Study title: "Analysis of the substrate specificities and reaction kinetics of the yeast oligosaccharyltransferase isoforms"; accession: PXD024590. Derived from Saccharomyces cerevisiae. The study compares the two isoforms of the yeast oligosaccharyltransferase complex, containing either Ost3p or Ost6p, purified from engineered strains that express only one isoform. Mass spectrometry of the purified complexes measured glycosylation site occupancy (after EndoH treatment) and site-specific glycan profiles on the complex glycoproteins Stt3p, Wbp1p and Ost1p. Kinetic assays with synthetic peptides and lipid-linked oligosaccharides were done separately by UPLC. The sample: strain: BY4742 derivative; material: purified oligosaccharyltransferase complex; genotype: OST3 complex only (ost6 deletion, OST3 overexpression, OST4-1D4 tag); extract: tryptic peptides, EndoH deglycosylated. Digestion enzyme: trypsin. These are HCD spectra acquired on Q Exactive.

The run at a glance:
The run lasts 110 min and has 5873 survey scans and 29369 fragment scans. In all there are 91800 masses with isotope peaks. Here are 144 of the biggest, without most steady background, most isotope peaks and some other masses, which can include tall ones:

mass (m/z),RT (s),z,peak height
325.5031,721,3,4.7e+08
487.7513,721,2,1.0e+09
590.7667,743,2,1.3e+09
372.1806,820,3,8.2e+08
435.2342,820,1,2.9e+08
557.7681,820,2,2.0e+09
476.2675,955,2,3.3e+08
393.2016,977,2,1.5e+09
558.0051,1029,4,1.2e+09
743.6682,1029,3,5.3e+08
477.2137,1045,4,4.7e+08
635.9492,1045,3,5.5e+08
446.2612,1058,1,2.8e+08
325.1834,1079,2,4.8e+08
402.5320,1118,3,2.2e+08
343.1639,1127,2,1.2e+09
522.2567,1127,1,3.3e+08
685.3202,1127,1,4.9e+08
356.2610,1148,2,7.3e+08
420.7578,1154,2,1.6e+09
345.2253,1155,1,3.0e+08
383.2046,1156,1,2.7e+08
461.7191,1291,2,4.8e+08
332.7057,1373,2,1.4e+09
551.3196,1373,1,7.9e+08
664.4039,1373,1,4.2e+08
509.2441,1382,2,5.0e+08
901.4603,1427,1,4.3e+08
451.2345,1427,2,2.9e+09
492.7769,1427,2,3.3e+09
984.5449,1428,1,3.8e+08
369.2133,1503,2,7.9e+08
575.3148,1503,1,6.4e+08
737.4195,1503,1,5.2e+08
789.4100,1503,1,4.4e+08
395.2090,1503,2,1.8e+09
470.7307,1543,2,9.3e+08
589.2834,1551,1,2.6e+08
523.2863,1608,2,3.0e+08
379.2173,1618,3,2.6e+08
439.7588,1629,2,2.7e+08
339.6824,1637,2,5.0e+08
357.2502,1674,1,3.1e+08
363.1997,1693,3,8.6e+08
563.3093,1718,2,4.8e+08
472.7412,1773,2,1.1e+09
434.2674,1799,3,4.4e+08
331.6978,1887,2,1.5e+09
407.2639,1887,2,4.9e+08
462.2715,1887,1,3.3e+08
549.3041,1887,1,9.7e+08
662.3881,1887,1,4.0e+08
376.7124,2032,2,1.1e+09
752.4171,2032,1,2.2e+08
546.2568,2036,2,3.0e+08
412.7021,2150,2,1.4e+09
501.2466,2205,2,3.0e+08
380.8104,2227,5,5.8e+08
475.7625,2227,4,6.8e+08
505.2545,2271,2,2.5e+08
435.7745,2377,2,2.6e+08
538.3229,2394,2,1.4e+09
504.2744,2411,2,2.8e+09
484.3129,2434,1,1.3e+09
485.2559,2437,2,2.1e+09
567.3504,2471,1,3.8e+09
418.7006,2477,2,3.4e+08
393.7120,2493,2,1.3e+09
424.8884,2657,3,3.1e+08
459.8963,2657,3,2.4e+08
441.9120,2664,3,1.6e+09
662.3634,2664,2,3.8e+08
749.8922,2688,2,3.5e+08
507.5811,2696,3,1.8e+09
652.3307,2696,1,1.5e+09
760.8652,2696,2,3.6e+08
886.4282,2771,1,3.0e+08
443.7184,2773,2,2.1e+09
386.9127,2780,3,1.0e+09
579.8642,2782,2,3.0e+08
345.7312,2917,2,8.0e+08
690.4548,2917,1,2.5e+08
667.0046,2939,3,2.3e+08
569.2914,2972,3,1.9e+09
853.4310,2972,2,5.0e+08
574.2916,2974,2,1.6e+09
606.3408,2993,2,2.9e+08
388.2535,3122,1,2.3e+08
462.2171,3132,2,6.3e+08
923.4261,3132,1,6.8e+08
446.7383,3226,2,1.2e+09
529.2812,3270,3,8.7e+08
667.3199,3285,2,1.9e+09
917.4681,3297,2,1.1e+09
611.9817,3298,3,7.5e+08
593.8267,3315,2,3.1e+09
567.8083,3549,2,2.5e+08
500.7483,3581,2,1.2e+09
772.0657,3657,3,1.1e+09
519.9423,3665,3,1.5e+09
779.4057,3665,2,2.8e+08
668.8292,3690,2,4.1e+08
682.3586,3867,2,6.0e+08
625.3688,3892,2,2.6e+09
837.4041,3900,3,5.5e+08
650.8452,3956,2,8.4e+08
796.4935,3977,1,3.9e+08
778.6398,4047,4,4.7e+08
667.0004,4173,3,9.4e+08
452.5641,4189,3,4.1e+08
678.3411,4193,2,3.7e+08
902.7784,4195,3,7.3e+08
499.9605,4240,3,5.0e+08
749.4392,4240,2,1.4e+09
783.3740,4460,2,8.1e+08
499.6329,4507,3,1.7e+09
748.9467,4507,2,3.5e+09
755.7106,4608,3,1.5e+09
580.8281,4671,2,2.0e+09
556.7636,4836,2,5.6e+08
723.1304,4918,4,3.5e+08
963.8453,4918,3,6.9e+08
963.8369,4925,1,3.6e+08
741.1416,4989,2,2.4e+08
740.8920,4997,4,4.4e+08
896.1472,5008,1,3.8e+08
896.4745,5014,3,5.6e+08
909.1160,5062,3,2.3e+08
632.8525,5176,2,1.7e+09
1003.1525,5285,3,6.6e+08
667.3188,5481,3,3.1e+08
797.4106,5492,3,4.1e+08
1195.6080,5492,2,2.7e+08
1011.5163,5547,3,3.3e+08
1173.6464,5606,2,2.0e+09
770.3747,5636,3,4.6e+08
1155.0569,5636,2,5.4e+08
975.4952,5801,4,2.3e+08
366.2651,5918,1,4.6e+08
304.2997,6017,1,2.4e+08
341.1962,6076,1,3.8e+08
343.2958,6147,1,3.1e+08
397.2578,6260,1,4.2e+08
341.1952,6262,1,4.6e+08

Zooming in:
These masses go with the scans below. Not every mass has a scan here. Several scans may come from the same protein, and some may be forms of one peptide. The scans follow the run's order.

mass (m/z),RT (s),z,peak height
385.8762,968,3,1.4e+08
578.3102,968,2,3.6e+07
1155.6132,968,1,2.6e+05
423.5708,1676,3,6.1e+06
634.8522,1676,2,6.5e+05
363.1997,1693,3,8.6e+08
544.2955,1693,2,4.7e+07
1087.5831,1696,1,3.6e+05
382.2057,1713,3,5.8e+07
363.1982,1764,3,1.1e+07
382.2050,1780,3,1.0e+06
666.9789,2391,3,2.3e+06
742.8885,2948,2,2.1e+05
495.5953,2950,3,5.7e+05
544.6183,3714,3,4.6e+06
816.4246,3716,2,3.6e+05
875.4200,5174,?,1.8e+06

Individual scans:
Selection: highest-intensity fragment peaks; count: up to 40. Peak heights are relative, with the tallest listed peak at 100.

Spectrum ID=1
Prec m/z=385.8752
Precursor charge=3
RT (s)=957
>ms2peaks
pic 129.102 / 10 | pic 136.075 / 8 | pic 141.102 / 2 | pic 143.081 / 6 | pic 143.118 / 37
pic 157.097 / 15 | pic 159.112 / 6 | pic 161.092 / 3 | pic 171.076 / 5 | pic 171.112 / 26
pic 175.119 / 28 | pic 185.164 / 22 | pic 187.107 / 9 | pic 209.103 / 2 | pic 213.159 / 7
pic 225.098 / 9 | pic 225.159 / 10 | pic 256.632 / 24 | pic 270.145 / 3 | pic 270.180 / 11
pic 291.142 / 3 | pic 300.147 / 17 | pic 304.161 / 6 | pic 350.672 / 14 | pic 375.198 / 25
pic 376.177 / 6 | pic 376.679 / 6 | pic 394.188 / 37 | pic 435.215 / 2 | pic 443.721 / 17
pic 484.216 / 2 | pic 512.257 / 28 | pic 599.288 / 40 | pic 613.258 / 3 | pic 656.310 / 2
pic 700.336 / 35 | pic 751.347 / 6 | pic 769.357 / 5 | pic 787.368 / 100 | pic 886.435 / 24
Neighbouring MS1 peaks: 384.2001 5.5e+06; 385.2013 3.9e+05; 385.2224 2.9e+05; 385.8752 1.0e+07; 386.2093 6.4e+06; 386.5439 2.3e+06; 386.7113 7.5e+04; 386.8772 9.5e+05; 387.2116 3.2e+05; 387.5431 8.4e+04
Peak assignments: 175.119: y1 +R, 304.161: y2 +E, 375.198: y3 +A, 512.257: y4 +H, 256.632: y4 2+, 599.288: y5 +S, 300.147: y5 2+, 700.336: y6 +T, 350.672: y6 2+, 787.368: y7 +S, 394.188: y7 2+, 886.435: y8 +V, 443.721: y8 2+, 157.097: b2 +VG, 270.180: b3 +L, 291.142: y5-H2O 2+, 769.357: y7-H2O, 129.102: a2, 143.118: int. GL-CO, 159.112: int. VS-CO, 171.112: int. GL, 185.164: int. LV-CO, 187.107: int. VS, 209.103: int. HA, 213.159: int. LV, 225.098: int. SH
Top hit: VGLVSTSHAER
ID confidence: almost certain, 99%
Runners-up: none close
From: Dolichyl-diphosphooligosaccharide--protein glycosyltransferase subunit 1 (OST1, P41543)

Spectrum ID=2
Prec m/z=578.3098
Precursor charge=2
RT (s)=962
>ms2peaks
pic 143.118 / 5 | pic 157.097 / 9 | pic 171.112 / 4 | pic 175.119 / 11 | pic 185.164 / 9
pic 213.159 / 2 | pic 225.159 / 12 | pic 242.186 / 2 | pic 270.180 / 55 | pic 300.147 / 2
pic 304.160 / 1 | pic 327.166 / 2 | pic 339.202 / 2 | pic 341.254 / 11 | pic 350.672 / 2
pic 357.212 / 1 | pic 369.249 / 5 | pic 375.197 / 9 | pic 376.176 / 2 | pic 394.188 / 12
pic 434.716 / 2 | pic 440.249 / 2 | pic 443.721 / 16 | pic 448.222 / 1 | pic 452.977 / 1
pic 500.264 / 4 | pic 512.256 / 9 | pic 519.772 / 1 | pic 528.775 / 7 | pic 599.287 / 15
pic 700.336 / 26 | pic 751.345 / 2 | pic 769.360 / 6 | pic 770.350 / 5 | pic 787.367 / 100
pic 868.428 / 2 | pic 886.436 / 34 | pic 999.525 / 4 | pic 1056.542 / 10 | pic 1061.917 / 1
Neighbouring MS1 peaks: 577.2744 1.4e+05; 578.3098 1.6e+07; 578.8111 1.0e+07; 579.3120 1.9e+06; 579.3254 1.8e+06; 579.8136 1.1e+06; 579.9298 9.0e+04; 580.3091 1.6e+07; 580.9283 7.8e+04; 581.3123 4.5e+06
Same neutral mass as scan 1, at another charge and at about the same time. Recurring here: that scan's y5, y5 2+, y6, y6 2+, y7, y7 2+, y8 and y8 2+.
Peak assignments: 175.119: y1 +R, 304.160: y2 +E, 375.197: y3 +A, 512.256: y4 +H, 599.287: y5 +S, 300.147: y5 2+, 700.336: y6 +T, 350.672: y6 2+, 787.367: y7 +S, 394.188: y7 2+, 886.436: y8 +V, 443.721: y8 2+, 999.525: y9 +L, 500.264: y9 2+, 1056.542: y10 +G, 528.775: y10 2+, 157.097: b2 +VG, 270.180: b3 +L, 369.249: b4 +V, 769.360: y7-H2O, 868.428: y8-H2O, 434.716: y8-H2O 2+, 519.772: y10-H2O 2+, 242.186: a3, 341.254: a4, 143.118: int. GL-CO, 171.112: int. GL, 185.164: int. LV-CO, 213.159: int. LV, 357.212: int. GLVS
Top hit: VGLVSTSHAER
ID confidence: almost certain, 99%
Runners-up: none close
From: Dolichyl-diphosphooligosaccharide--protein glycosyltransferase subunit 1 (OST1, P41543)

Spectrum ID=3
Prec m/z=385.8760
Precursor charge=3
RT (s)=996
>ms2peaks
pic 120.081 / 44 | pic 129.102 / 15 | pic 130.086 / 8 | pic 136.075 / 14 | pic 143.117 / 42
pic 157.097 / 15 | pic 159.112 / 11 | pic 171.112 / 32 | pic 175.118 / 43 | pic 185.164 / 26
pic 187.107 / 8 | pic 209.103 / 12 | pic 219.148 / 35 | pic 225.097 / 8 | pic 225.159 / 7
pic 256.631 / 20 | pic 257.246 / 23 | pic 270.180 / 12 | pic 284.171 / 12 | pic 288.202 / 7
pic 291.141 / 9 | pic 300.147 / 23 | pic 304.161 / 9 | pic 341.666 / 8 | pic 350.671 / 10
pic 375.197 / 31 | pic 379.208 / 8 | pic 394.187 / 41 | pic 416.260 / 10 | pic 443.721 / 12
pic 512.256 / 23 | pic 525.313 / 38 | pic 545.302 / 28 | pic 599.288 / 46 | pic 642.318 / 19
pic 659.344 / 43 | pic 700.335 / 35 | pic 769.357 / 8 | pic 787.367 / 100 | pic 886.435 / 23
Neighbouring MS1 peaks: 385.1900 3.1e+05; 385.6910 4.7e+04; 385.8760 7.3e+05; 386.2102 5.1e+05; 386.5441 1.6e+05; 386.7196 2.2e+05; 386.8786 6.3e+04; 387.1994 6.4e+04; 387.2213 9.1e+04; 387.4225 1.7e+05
The same neutral mass as scan 2, at another charge. Recurring here: that scan's y5, y5 2+, y6, y6 2+, y7, y7 2+, y8 and y8 2+.
Peak assignments: 175.118: y1 +R, 304.161: y2 +E, 375.197: y3 +A, 512.256: y4 +H, 256.631: y4 2+, 599.288: y5 +S, 300.147: y5 2+, 700.335: y6 +T, 350.671: y6 2+, 787.367: y7 +S, 394.187: y7 2+, 886.435: y8 +V, 443.721: y8 2+, 157.097: b2 +VG, 270.180: b3 +L, 291.141: y5-H2O 2+, 341.666: y6-H2O 2+, 769.357: y7-H2O, 129.102: a2, 143.117: int. GL-CO, 159.112: int. VS-CO, 171.112: int. GL, 187.107: int. VS, 209.103: int. HA, 225.097: int. SH
Top hit: VGLVSTSHAER
ID confidence: almost certain, 99%
Runners-up: none close
From: Dolichyl-diphosphooligosaccharide--protein glycosyltransferase subunit 1 (OST1, P41543)

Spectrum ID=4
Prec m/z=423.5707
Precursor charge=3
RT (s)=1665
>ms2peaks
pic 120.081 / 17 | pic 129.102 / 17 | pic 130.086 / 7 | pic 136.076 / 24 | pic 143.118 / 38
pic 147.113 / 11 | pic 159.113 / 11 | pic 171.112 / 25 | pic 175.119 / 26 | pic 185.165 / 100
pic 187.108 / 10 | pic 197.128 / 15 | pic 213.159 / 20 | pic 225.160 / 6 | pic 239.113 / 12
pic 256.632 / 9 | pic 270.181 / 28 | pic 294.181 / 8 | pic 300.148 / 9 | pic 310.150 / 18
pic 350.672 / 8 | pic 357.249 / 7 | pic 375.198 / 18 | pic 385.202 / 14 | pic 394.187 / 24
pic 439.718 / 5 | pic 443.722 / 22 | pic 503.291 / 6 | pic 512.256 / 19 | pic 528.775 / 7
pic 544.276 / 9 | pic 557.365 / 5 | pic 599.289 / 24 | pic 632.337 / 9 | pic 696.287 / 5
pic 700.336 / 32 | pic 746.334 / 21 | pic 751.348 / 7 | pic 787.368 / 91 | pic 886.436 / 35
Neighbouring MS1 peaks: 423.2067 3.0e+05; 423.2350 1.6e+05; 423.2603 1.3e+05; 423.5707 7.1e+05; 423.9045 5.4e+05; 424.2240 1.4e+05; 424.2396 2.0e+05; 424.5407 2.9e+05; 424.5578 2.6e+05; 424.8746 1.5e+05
Relative to scan 3, this peptide measures about 113.08 Da heavier. Shared peaks include scan 3's y5, y5 2+, y6, y6 2+, y7, y7 2+, y8 and y8 2+. Moved by the same mass: scan 3's b2 to 270.181 (b3 here).
Peak assignments: 175.119: y1 +R, 375.198: y3 +AE, 512.256: y4 +H, 256.632: y4 2+, 599.289: y5 +S, 300.148: y5 2+, 700.336: y6 +T, 350.672: y6 2+, 787.368: y7 +S, 394.187: y7 2+, 886.436: y8 +V, 443.722: y8 2+, 528.775: y10 2+ +GL, 213.159: b2 +LV, 270.181: b3 +G, 185.165: a2, 143.118: int. GL-CO, 159.113: int. VS-CO, 171.112: int. GL, 187.108: int. VS
Top hit: LVGLVSTSHAER
ID confidence: almost certain, 99%
Runners-up: none close
From: Dolichyl-diphosphooligosaccharide--protein glycosyltransferase subunit 1 (OST1, P41543)

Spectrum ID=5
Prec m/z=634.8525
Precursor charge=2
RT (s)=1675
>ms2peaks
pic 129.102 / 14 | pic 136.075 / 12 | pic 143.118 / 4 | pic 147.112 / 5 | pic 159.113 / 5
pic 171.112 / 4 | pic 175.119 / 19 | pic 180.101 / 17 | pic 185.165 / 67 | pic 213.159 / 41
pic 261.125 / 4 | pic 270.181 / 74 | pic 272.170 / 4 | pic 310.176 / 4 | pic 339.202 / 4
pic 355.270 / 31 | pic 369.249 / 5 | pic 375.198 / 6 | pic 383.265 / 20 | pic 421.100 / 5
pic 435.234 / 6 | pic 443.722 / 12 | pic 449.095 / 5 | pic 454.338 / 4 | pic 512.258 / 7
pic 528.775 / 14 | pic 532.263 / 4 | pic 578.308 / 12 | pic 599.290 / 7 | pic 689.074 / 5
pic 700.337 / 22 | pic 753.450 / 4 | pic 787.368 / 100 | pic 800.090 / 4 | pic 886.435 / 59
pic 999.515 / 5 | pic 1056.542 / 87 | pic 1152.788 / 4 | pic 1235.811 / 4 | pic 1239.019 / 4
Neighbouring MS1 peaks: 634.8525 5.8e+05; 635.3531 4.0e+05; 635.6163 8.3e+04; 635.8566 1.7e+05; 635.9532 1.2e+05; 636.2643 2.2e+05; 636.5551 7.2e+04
The same neutral mass as scan 4, at another charge and at about the same time. Recurring here: that scan's y3, y4, y5, y6, y7, y8, y8 2+ and y10 2+.
Peak assignments: 175.119: y1 +R, 375.198: y3 +AE, 512.258: y4 +H, 599.290: y5 +S, 700.337: y6 +T, 787.368: y7 +S, 886.435: y8 +V, 443.722: y8 2+, 999.515: y9 +L, 1056.542: y10 +G, 528.775: y10 2+, 578.308: y11 2+ +V, 213.159: b2 +LV, 270.181: b3 +G, 383.265: b4 +L, 185.165: a2, 355.270: a4, 143.118: int. GL-CO, 171.112: int. GL, 369.249: int. VGLV
Top hit: LVGLVSTSHAER
ID confidence: almost certain, 99%
Runners-up: none close
From: Dolichyl-diphosphooligosaccharide--protein glycosyltransferase subunit 1 (OST1, P41543)

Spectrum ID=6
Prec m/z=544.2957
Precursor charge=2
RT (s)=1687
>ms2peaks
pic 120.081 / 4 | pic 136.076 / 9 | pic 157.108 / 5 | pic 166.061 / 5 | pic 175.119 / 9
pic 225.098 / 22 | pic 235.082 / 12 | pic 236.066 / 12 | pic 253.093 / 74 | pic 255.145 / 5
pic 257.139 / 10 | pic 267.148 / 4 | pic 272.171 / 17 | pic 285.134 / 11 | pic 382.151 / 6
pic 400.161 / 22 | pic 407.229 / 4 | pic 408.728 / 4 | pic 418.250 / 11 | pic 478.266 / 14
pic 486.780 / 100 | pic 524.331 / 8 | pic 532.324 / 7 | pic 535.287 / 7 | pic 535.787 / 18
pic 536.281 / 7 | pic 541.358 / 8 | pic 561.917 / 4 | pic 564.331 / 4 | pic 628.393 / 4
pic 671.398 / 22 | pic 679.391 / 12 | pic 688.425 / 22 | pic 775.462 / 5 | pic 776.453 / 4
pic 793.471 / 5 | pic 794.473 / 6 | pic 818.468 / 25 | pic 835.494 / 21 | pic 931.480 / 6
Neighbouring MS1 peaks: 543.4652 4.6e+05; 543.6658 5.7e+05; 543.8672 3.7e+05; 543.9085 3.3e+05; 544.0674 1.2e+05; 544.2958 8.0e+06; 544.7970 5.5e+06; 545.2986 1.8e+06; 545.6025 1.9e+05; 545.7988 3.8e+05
Peak assignments: 175.119: y1 +R, 272.171: y2 +P, 541.358: y4 +IR, 688.425: y5 +F, 835.494: y6 +F, 418.250: y6 2+, 486.780: y7 2+ +H, 253.093: b2 +DH, 400.161: b3 +F, 157.108: y1-H2O, 255.145: y2-NH3, 524.331: y4-NH3, 671.398: y5-NH3, 818.468: y6-NH3, 478.266: y7-NH3 2+, 235.082: b2-H2O, 382.151: b3-H2O, 225.098: a2, 535.287: precursor-H2O 2+, 257.139: int. HF-CO, 285.134: int. HF, 564.331: int. FFIR, 120.081: immonium F
Top hit: DHFFIRPR
ID confidence: almost certain, 99%
Runners-up: none close
From: Dolichyl-diphosphooligosaccharide--protein glycosyltransferase subunit 1 (OST1, P41543)

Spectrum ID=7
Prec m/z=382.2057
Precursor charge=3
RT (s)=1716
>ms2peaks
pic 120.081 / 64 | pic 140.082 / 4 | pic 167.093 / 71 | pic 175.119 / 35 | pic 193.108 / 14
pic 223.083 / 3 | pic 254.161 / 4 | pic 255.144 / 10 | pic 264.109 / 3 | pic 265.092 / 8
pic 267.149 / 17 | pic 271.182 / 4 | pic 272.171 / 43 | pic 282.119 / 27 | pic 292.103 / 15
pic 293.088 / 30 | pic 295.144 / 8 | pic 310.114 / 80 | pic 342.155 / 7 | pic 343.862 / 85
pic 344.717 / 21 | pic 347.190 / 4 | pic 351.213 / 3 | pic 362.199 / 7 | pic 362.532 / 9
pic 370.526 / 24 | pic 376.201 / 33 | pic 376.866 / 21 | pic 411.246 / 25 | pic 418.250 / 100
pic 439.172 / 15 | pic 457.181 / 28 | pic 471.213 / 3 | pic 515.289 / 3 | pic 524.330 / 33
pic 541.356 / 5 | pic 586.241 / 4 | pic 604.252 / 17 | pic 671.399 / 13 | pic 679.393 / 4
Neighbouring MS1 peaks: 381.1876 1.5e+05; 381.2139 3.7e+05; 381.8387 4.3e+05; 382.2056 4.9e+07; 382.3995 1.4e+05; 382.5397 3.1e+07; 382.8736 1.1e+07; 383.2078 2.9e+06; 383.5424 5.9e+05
Relative to scan 6, the neutral mass is about 57.02 Da heavier. Recurring here: that scan's y1, y2, y4 and y6 2+. Moved by the same mass, divided by the ion's charge: that scan's b2 to 310.114, b3 to 457.181, y7 2+ to 515.289.
Peak assignments: 175.119: y1 +R, 272.171: y2 +P, 541.356: y4 +IR, 271.182: y4 2+, 344.717: y5 2+ +F, 418.250: y6 2+ +F, 515.289: y7 2+ +H(+57.02), 343.862: y7 3+, 310.114: b2 +DH(+57.02), 457.181: b3 +F, 604.252: b4 +F, 254.161: y2-H2O, 255.144: y2-NH3, 411.246: y3-NH3, 524.330: y4-NH3, 671.399: y5-NH3, 292.103: b2-H2O, 439.172: b3-H2O, 586.241: b4-H2O, 282.119: a2, 376.201: precursor-H2O 3+, 267.149: int. FF-CO, 295.144: int. FF, 342.155: int. H(+57.02)F, 120.081: immonium F
Top hit: DH(+57.02)FFIRPR
ID confidence: more likely than not, 65%
Runners-up: (+57.02)-DHFFIRPR (less likely, 10%)
The site of the modification is ambiguous.
From: Dolichyl-diphosphooligosaccharide--protein glycosyltransferase subunit 1 (OST1, P41543), if the peptide is right

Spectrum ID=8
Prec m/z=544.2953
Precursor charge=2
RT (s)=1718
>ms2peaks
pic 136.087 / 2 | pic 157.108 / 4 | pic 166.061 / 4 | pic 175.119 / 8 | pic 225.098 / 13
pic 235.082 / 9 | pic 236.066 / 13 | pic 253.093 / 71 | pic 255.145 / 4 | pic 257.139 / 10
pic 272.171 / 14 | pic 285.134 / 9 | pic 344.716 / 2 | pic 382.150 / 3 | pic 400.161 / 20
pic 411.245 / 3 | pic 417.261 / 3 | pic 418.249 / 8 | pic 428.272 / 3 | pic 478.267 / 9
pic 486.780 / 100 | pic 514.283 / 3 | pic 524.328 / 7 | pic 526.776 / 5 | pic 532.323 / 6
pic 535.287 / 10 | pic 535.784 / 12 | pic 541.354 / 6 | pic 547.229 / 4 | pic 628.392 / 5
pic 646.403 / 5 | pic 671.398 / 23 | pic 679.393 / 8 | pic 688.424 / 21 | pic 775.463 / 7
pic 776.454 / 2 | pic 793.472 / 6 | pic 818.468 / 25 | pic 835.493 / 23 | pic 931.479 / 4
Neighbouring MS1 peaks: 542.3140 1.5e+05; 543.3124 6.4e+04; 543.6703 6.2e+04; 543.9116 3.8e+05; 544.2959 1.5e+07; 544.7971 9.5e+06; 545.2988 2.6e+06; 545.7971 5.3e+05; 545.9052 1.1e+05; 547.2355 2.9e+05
Same precursor as scan 6. Recurring here: that scan's b3, y1, y2, y4, y5, y6, y6 2+ and y7 2+.
Peak assignments: 175.119: y1 +R, 272.171: y2 +P, 428.272: y3 +R, 541.354: y4 +I, 688.424: y5 +F, 344.716: y5 2+, 835.493: y6 +F, 418.249: y6 2+, 486.780: y7 2+ +H, 253.093: b2 +DH, 400.161: b3 +F, 547.229: b4 +F, 157.108: y1-H2O, 255.145: y2-NH3, 411.245: y3-NH3, 524.328: y4-NH3, 671.398: y5-NH3, 818.468: y6-NH3, 478.267: y7-NH3 2+, 235.082: b2-H2O, 382.150: b3-H2O, 225.098: a2, 535.287: precursor-H2O 2+, 535.784: precursor-NH3 2+, 257.139: int. HF-CO, 285.134: int. HF, 417.261: int. FIR
Top hit: DHFFIRPR
ID confidence: almost certain, 99%
Runners-up: none close
From: Dolichyl-diphosphooligosaccharide--protein glycosyltransferase subunit 1 (OST1, P41543)

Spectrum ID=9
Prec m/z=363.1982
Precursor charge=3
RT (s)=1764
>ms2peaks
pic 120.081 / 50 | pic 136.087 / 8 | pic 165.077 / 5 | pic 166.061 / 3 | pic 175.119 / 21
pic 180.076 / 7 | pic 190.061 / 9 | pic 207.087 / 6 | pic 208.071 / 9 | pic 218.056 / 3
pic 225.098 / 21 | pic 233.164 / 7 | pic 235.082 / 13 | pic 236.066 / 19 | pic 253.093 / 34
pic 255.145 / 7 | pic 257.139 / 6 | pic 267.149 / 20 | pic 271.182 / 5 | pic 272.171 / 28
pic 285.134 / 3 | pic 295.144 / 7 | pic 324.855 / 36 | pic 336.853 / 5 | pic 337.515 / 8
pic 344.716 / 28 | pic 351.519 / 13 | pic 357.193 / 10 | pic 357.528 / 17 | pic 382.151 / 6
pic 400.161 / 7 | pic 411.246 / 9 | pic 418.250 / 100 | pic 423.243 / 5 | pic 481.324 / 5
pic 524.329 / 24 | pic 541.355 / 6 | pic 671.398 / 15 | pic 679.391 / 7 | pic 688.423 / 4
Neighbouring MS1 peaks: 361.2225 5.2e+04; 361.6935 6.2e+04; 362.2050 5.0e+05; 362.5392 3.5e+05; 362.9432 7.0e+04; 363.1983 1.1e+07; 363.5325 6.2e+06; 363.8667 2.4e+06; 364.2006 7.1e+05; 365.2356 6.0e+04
Same neutral mass as scan 8, at another charge. The peaks in common include that scan's b2, b3, y1, y2, y4, y5, y5 2+ and y6 2+.
Peak assignments: 175.119: y1 +R, 272.171: y2 +P, 541.355: y4 +IR, 271.182: y4 2+, 688.423: y5 +F, 344.716: y5 2+, 418.250: y6 2+ +F, 324.855: y7 3+ +H, 253.093: b2 +DH, 400.161: b3 +F, 255.145: y2-NH3, 411.246: y3-NH3, 524.329: y4-NH3, 671.398: y5-NH3, 235.082: b2-H2O, 382.151: b3-H2O, 225.098: a2, 357.193: precursor-H2O 3+, 257.139: int. HF-CO, 267.149: int. FF-CO, 285.134: int. HF, 295.144: int. FF, 120.081: immonium F
Top hit: DHFFIRPR
ID confidence: almost certain, 99%
Runners-up: none close
From: Dolichyl-diphosphooligosaccharide--protein glycosyltransferase subunit 1 (OST1, P41543)

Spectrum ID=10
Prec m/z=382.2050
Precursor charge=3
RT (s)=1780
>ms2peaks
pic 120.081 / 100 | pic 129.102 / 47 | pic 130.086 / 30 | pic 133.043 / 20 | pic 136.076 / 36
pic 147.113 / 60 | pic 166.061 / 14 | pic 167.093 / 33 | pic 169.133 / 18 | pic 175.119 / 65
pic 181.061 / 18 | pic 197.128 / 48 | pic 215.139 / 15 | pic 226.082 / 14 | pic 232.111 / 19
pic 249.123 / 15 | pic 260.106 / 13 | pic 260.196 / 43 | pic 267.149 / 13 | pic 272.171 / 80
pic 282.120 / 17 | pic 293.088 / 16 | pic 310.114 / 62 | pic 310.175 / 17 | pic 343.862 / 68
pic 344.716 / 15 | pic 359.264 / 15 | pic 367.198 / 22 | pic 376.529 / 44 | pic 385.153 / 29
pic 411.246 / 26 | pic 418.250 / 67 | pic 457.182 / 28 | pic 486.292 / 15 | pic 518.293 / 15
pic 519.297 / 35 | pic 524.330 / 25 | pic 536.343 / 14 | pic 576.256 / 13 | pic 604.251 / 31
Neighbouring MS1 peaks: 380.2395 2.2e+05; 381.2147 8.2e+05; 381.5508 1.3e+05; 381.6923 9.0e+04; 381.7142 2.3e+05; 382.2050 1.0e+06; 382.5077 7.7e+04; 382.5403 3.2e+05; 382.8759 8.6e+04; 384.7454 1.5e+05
Compared with scan 6, the neutral mass is about 57.02 Da heavier. Recurring here: that scan's y1, y2 and y6 2+. Moved by the same mass: that scan's b2 to 310.114, b3 to 457.182.
Peak assignments: 175.119: y1 +R, 272.171: y2 +P, 344.716: y5 2+ +FIR, 418.250: y6 2+ +F, 343.862: y7 3+ +H(+57.02), 310.114: b2 +DH(+57.02), 457.182: b3 +F, 604.251: b4 +F, 411.246: y3-NH3, 524.330: y4-NH3, 282.120: a2, 576.256: a4, 376.529: precursor-NH3 3+, 120.081: immonium F
Top hit: DH(+57.02)FFIRPR
ID confidence: about even, 55%
Runners-up: (+57.02)-DHFFIRPR (less likely, 15%); D(+57.02)HFFIRPR (less likely, 5%)
The site of the modification is ambiguous.
From: Dolichyl-diphosphooligosaccharide--protein glycosyltransferase subunit 1 (OST1, P41543), if the peptide is right

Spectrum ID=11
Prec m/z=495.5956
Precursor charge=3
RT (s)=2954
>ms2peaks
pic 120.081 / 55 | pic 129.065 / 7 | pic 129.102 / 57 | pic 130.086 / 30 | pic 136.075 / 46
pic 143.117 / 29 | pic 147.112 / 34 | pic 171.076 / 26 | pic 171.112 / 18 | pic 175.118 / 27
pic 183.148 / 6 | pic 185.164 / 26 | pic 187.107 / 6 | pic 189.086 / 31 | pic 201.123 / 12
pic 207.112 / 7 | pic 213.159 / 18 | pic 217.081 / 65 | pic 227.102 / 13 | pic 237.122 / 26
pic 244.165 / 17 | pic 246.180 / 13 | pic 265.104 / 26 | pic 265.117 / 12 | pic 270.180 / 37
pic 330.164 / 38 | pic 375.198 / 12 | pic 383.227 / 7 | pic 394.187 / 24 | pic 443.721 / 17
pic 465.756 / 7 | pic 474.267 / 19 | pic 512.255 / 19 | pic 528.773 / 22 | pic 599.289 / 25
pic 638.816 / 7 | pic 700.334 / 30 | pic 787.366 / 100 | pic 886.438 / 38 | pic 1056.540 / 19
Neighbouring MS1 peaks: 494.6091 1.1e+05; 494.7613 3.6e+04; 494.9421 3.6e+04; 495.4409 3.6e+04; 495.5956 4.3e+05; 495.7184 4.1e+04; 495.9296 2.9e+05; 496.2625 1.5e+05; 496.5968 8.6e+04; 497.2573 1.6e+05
Relative to scan 5, the neutral mass is about 216.07 Da heavier. Recurring here: that scan's y4, y5, y6, y7, y8, y8 2+, y10 and y10 2+.
Peak assignments: 175.118: y1 +R, 375.198: y3 +AE, 512.255: y4 +H, 599.289: y5 +S, 700.334: y6 +T, 787.366: y7 +S, 394.187: y7 2+, 886.438: y8 +V, 443.721: y8 2+, 1056.540: y10 +GL, 528.773: y10 2+, 217.081: b2 +TD, 330.164: b3 +L, 189.086: a2, 143.117: int. GL-CO, 171.112: int. GL, 185.164: int. LV-CO, 187.107: int. VS, 213.159: int. LV, 270.180: int. LVG
Top hit: TDLVGLVSTSHAER
ID confidence: almost certain, 99%
Runners-up: none close
From: Dolichyl-diphosphooligosaccharide--protein glycosyltransferase subunit 1 (OST1, P41543)

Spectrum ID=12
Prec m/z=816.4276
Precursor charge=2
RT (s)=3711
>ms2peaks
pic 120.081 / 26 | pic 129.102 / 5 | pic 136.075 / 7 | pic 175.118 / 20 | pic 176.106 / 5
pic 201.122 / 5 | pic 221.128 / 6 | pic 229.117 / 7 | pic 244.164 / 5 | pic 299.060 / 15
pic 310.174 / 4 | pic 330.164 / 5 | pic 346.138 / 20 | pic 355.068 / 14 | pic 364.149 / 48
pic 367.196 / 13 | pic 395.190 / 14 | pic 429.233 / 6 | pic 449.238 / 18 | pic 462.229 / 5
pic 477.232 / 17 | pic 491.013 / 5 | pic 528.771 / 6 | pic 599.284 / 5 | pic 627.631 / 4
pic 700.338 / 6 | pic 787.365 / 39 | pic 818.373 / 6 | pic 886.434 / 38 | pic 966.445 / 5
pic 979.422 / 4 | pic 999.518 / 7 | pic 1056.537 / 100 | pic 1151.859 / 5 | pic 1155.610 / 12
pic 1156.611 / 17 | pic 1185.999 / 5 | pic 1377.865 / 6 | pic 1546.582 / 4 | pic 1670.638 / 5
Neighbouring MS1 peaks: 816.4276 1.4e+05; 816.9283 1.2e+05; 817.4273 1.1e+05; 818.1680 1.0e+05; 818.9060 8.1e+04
Compared with scan 11, this peptide measures about 147.08 Da heavier. The peaks in common include scan 11's y1, y5, y6, y7, y8, y10 and y10 2+. Shifted by that mass: scan 11's b2 to 364.149 (b3 here), b3 to 477.232 (b4 here).
Peak assignments: 175.118: y1 +R, 599.284: y5, 700.338: y6 +T, 787.365: y7 +S, 886.434: y8 +V, 999.518: y9 +L, 1056.537: y10 +G, 528.771: y10 2+, 1155.610: y11 +V, 364.149: b3 +FTD, 477.232: b4 +L, 346.138: b3-H2O, 221.128: a2, 449.238: a4, 201.122: int. DL-CO, 229.117: int. DL, 330.164: int. TDL, 429.233: int. TDLV, 120.081: immonium F, 1156.611: y11 iso1
Top hit: FTDLVGLVSTSHAER
ID confidence: almost certain, 98%
Runners-up: none close
From: Dolichyl-diphosphooligosaccharide--protein glycosyltransferase subunit 1 (OST1, P41543)

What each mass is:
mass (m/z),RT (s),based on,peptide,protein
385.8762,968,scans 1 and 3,VGLVSTSHAER,OST1
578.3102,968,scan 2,VGLVSTSHAER,OST1
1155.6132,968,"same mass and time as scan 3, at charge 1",VGLVSTSHAER,OST1
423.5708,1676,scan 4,LVGLVSTSHAER,OST1
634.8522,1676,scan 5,LVGLVSTSHAER,OST1
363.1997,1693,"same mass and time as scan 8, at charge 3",DHFFIRPR,OST1
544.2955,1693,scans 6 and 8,DHFFIRPR,OST1
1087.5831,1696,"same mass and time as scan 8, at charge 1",DHFFIRPR,OST1
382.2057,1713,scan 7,DH(+57.02)FFIRPR (uncertain),"OST1, if the peptide is right"
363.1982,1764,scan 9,DHFFIRPR,OST1
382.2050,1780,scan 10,DH(+57.02)FFIRPR (uncertain),"OST1, if the peptide is right"
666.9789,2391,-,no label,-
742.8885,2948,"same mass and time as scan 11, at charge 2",TDLVGLVSTSHAER,OST1
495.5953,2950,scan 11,TDLVGLVSTSHAER,OST1
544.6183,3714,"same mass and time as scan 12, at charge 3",FTDLVGLVSTSHAER,OST1
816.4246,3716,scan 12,FTDLVGLVSTSHAER,OST1
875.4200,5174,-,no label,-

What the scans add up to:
- Scans 1, 2, 3, 4, 5, 6, 8, 9, 11 and 12: 5 peptides of Dolichyl-diphosphooligosaccharide--protein glycosyltransferase subunit 1 (OST1, P41543). These scans cover residues 304-326 of its 476 residues. Scans 7 and 10 may belong here too.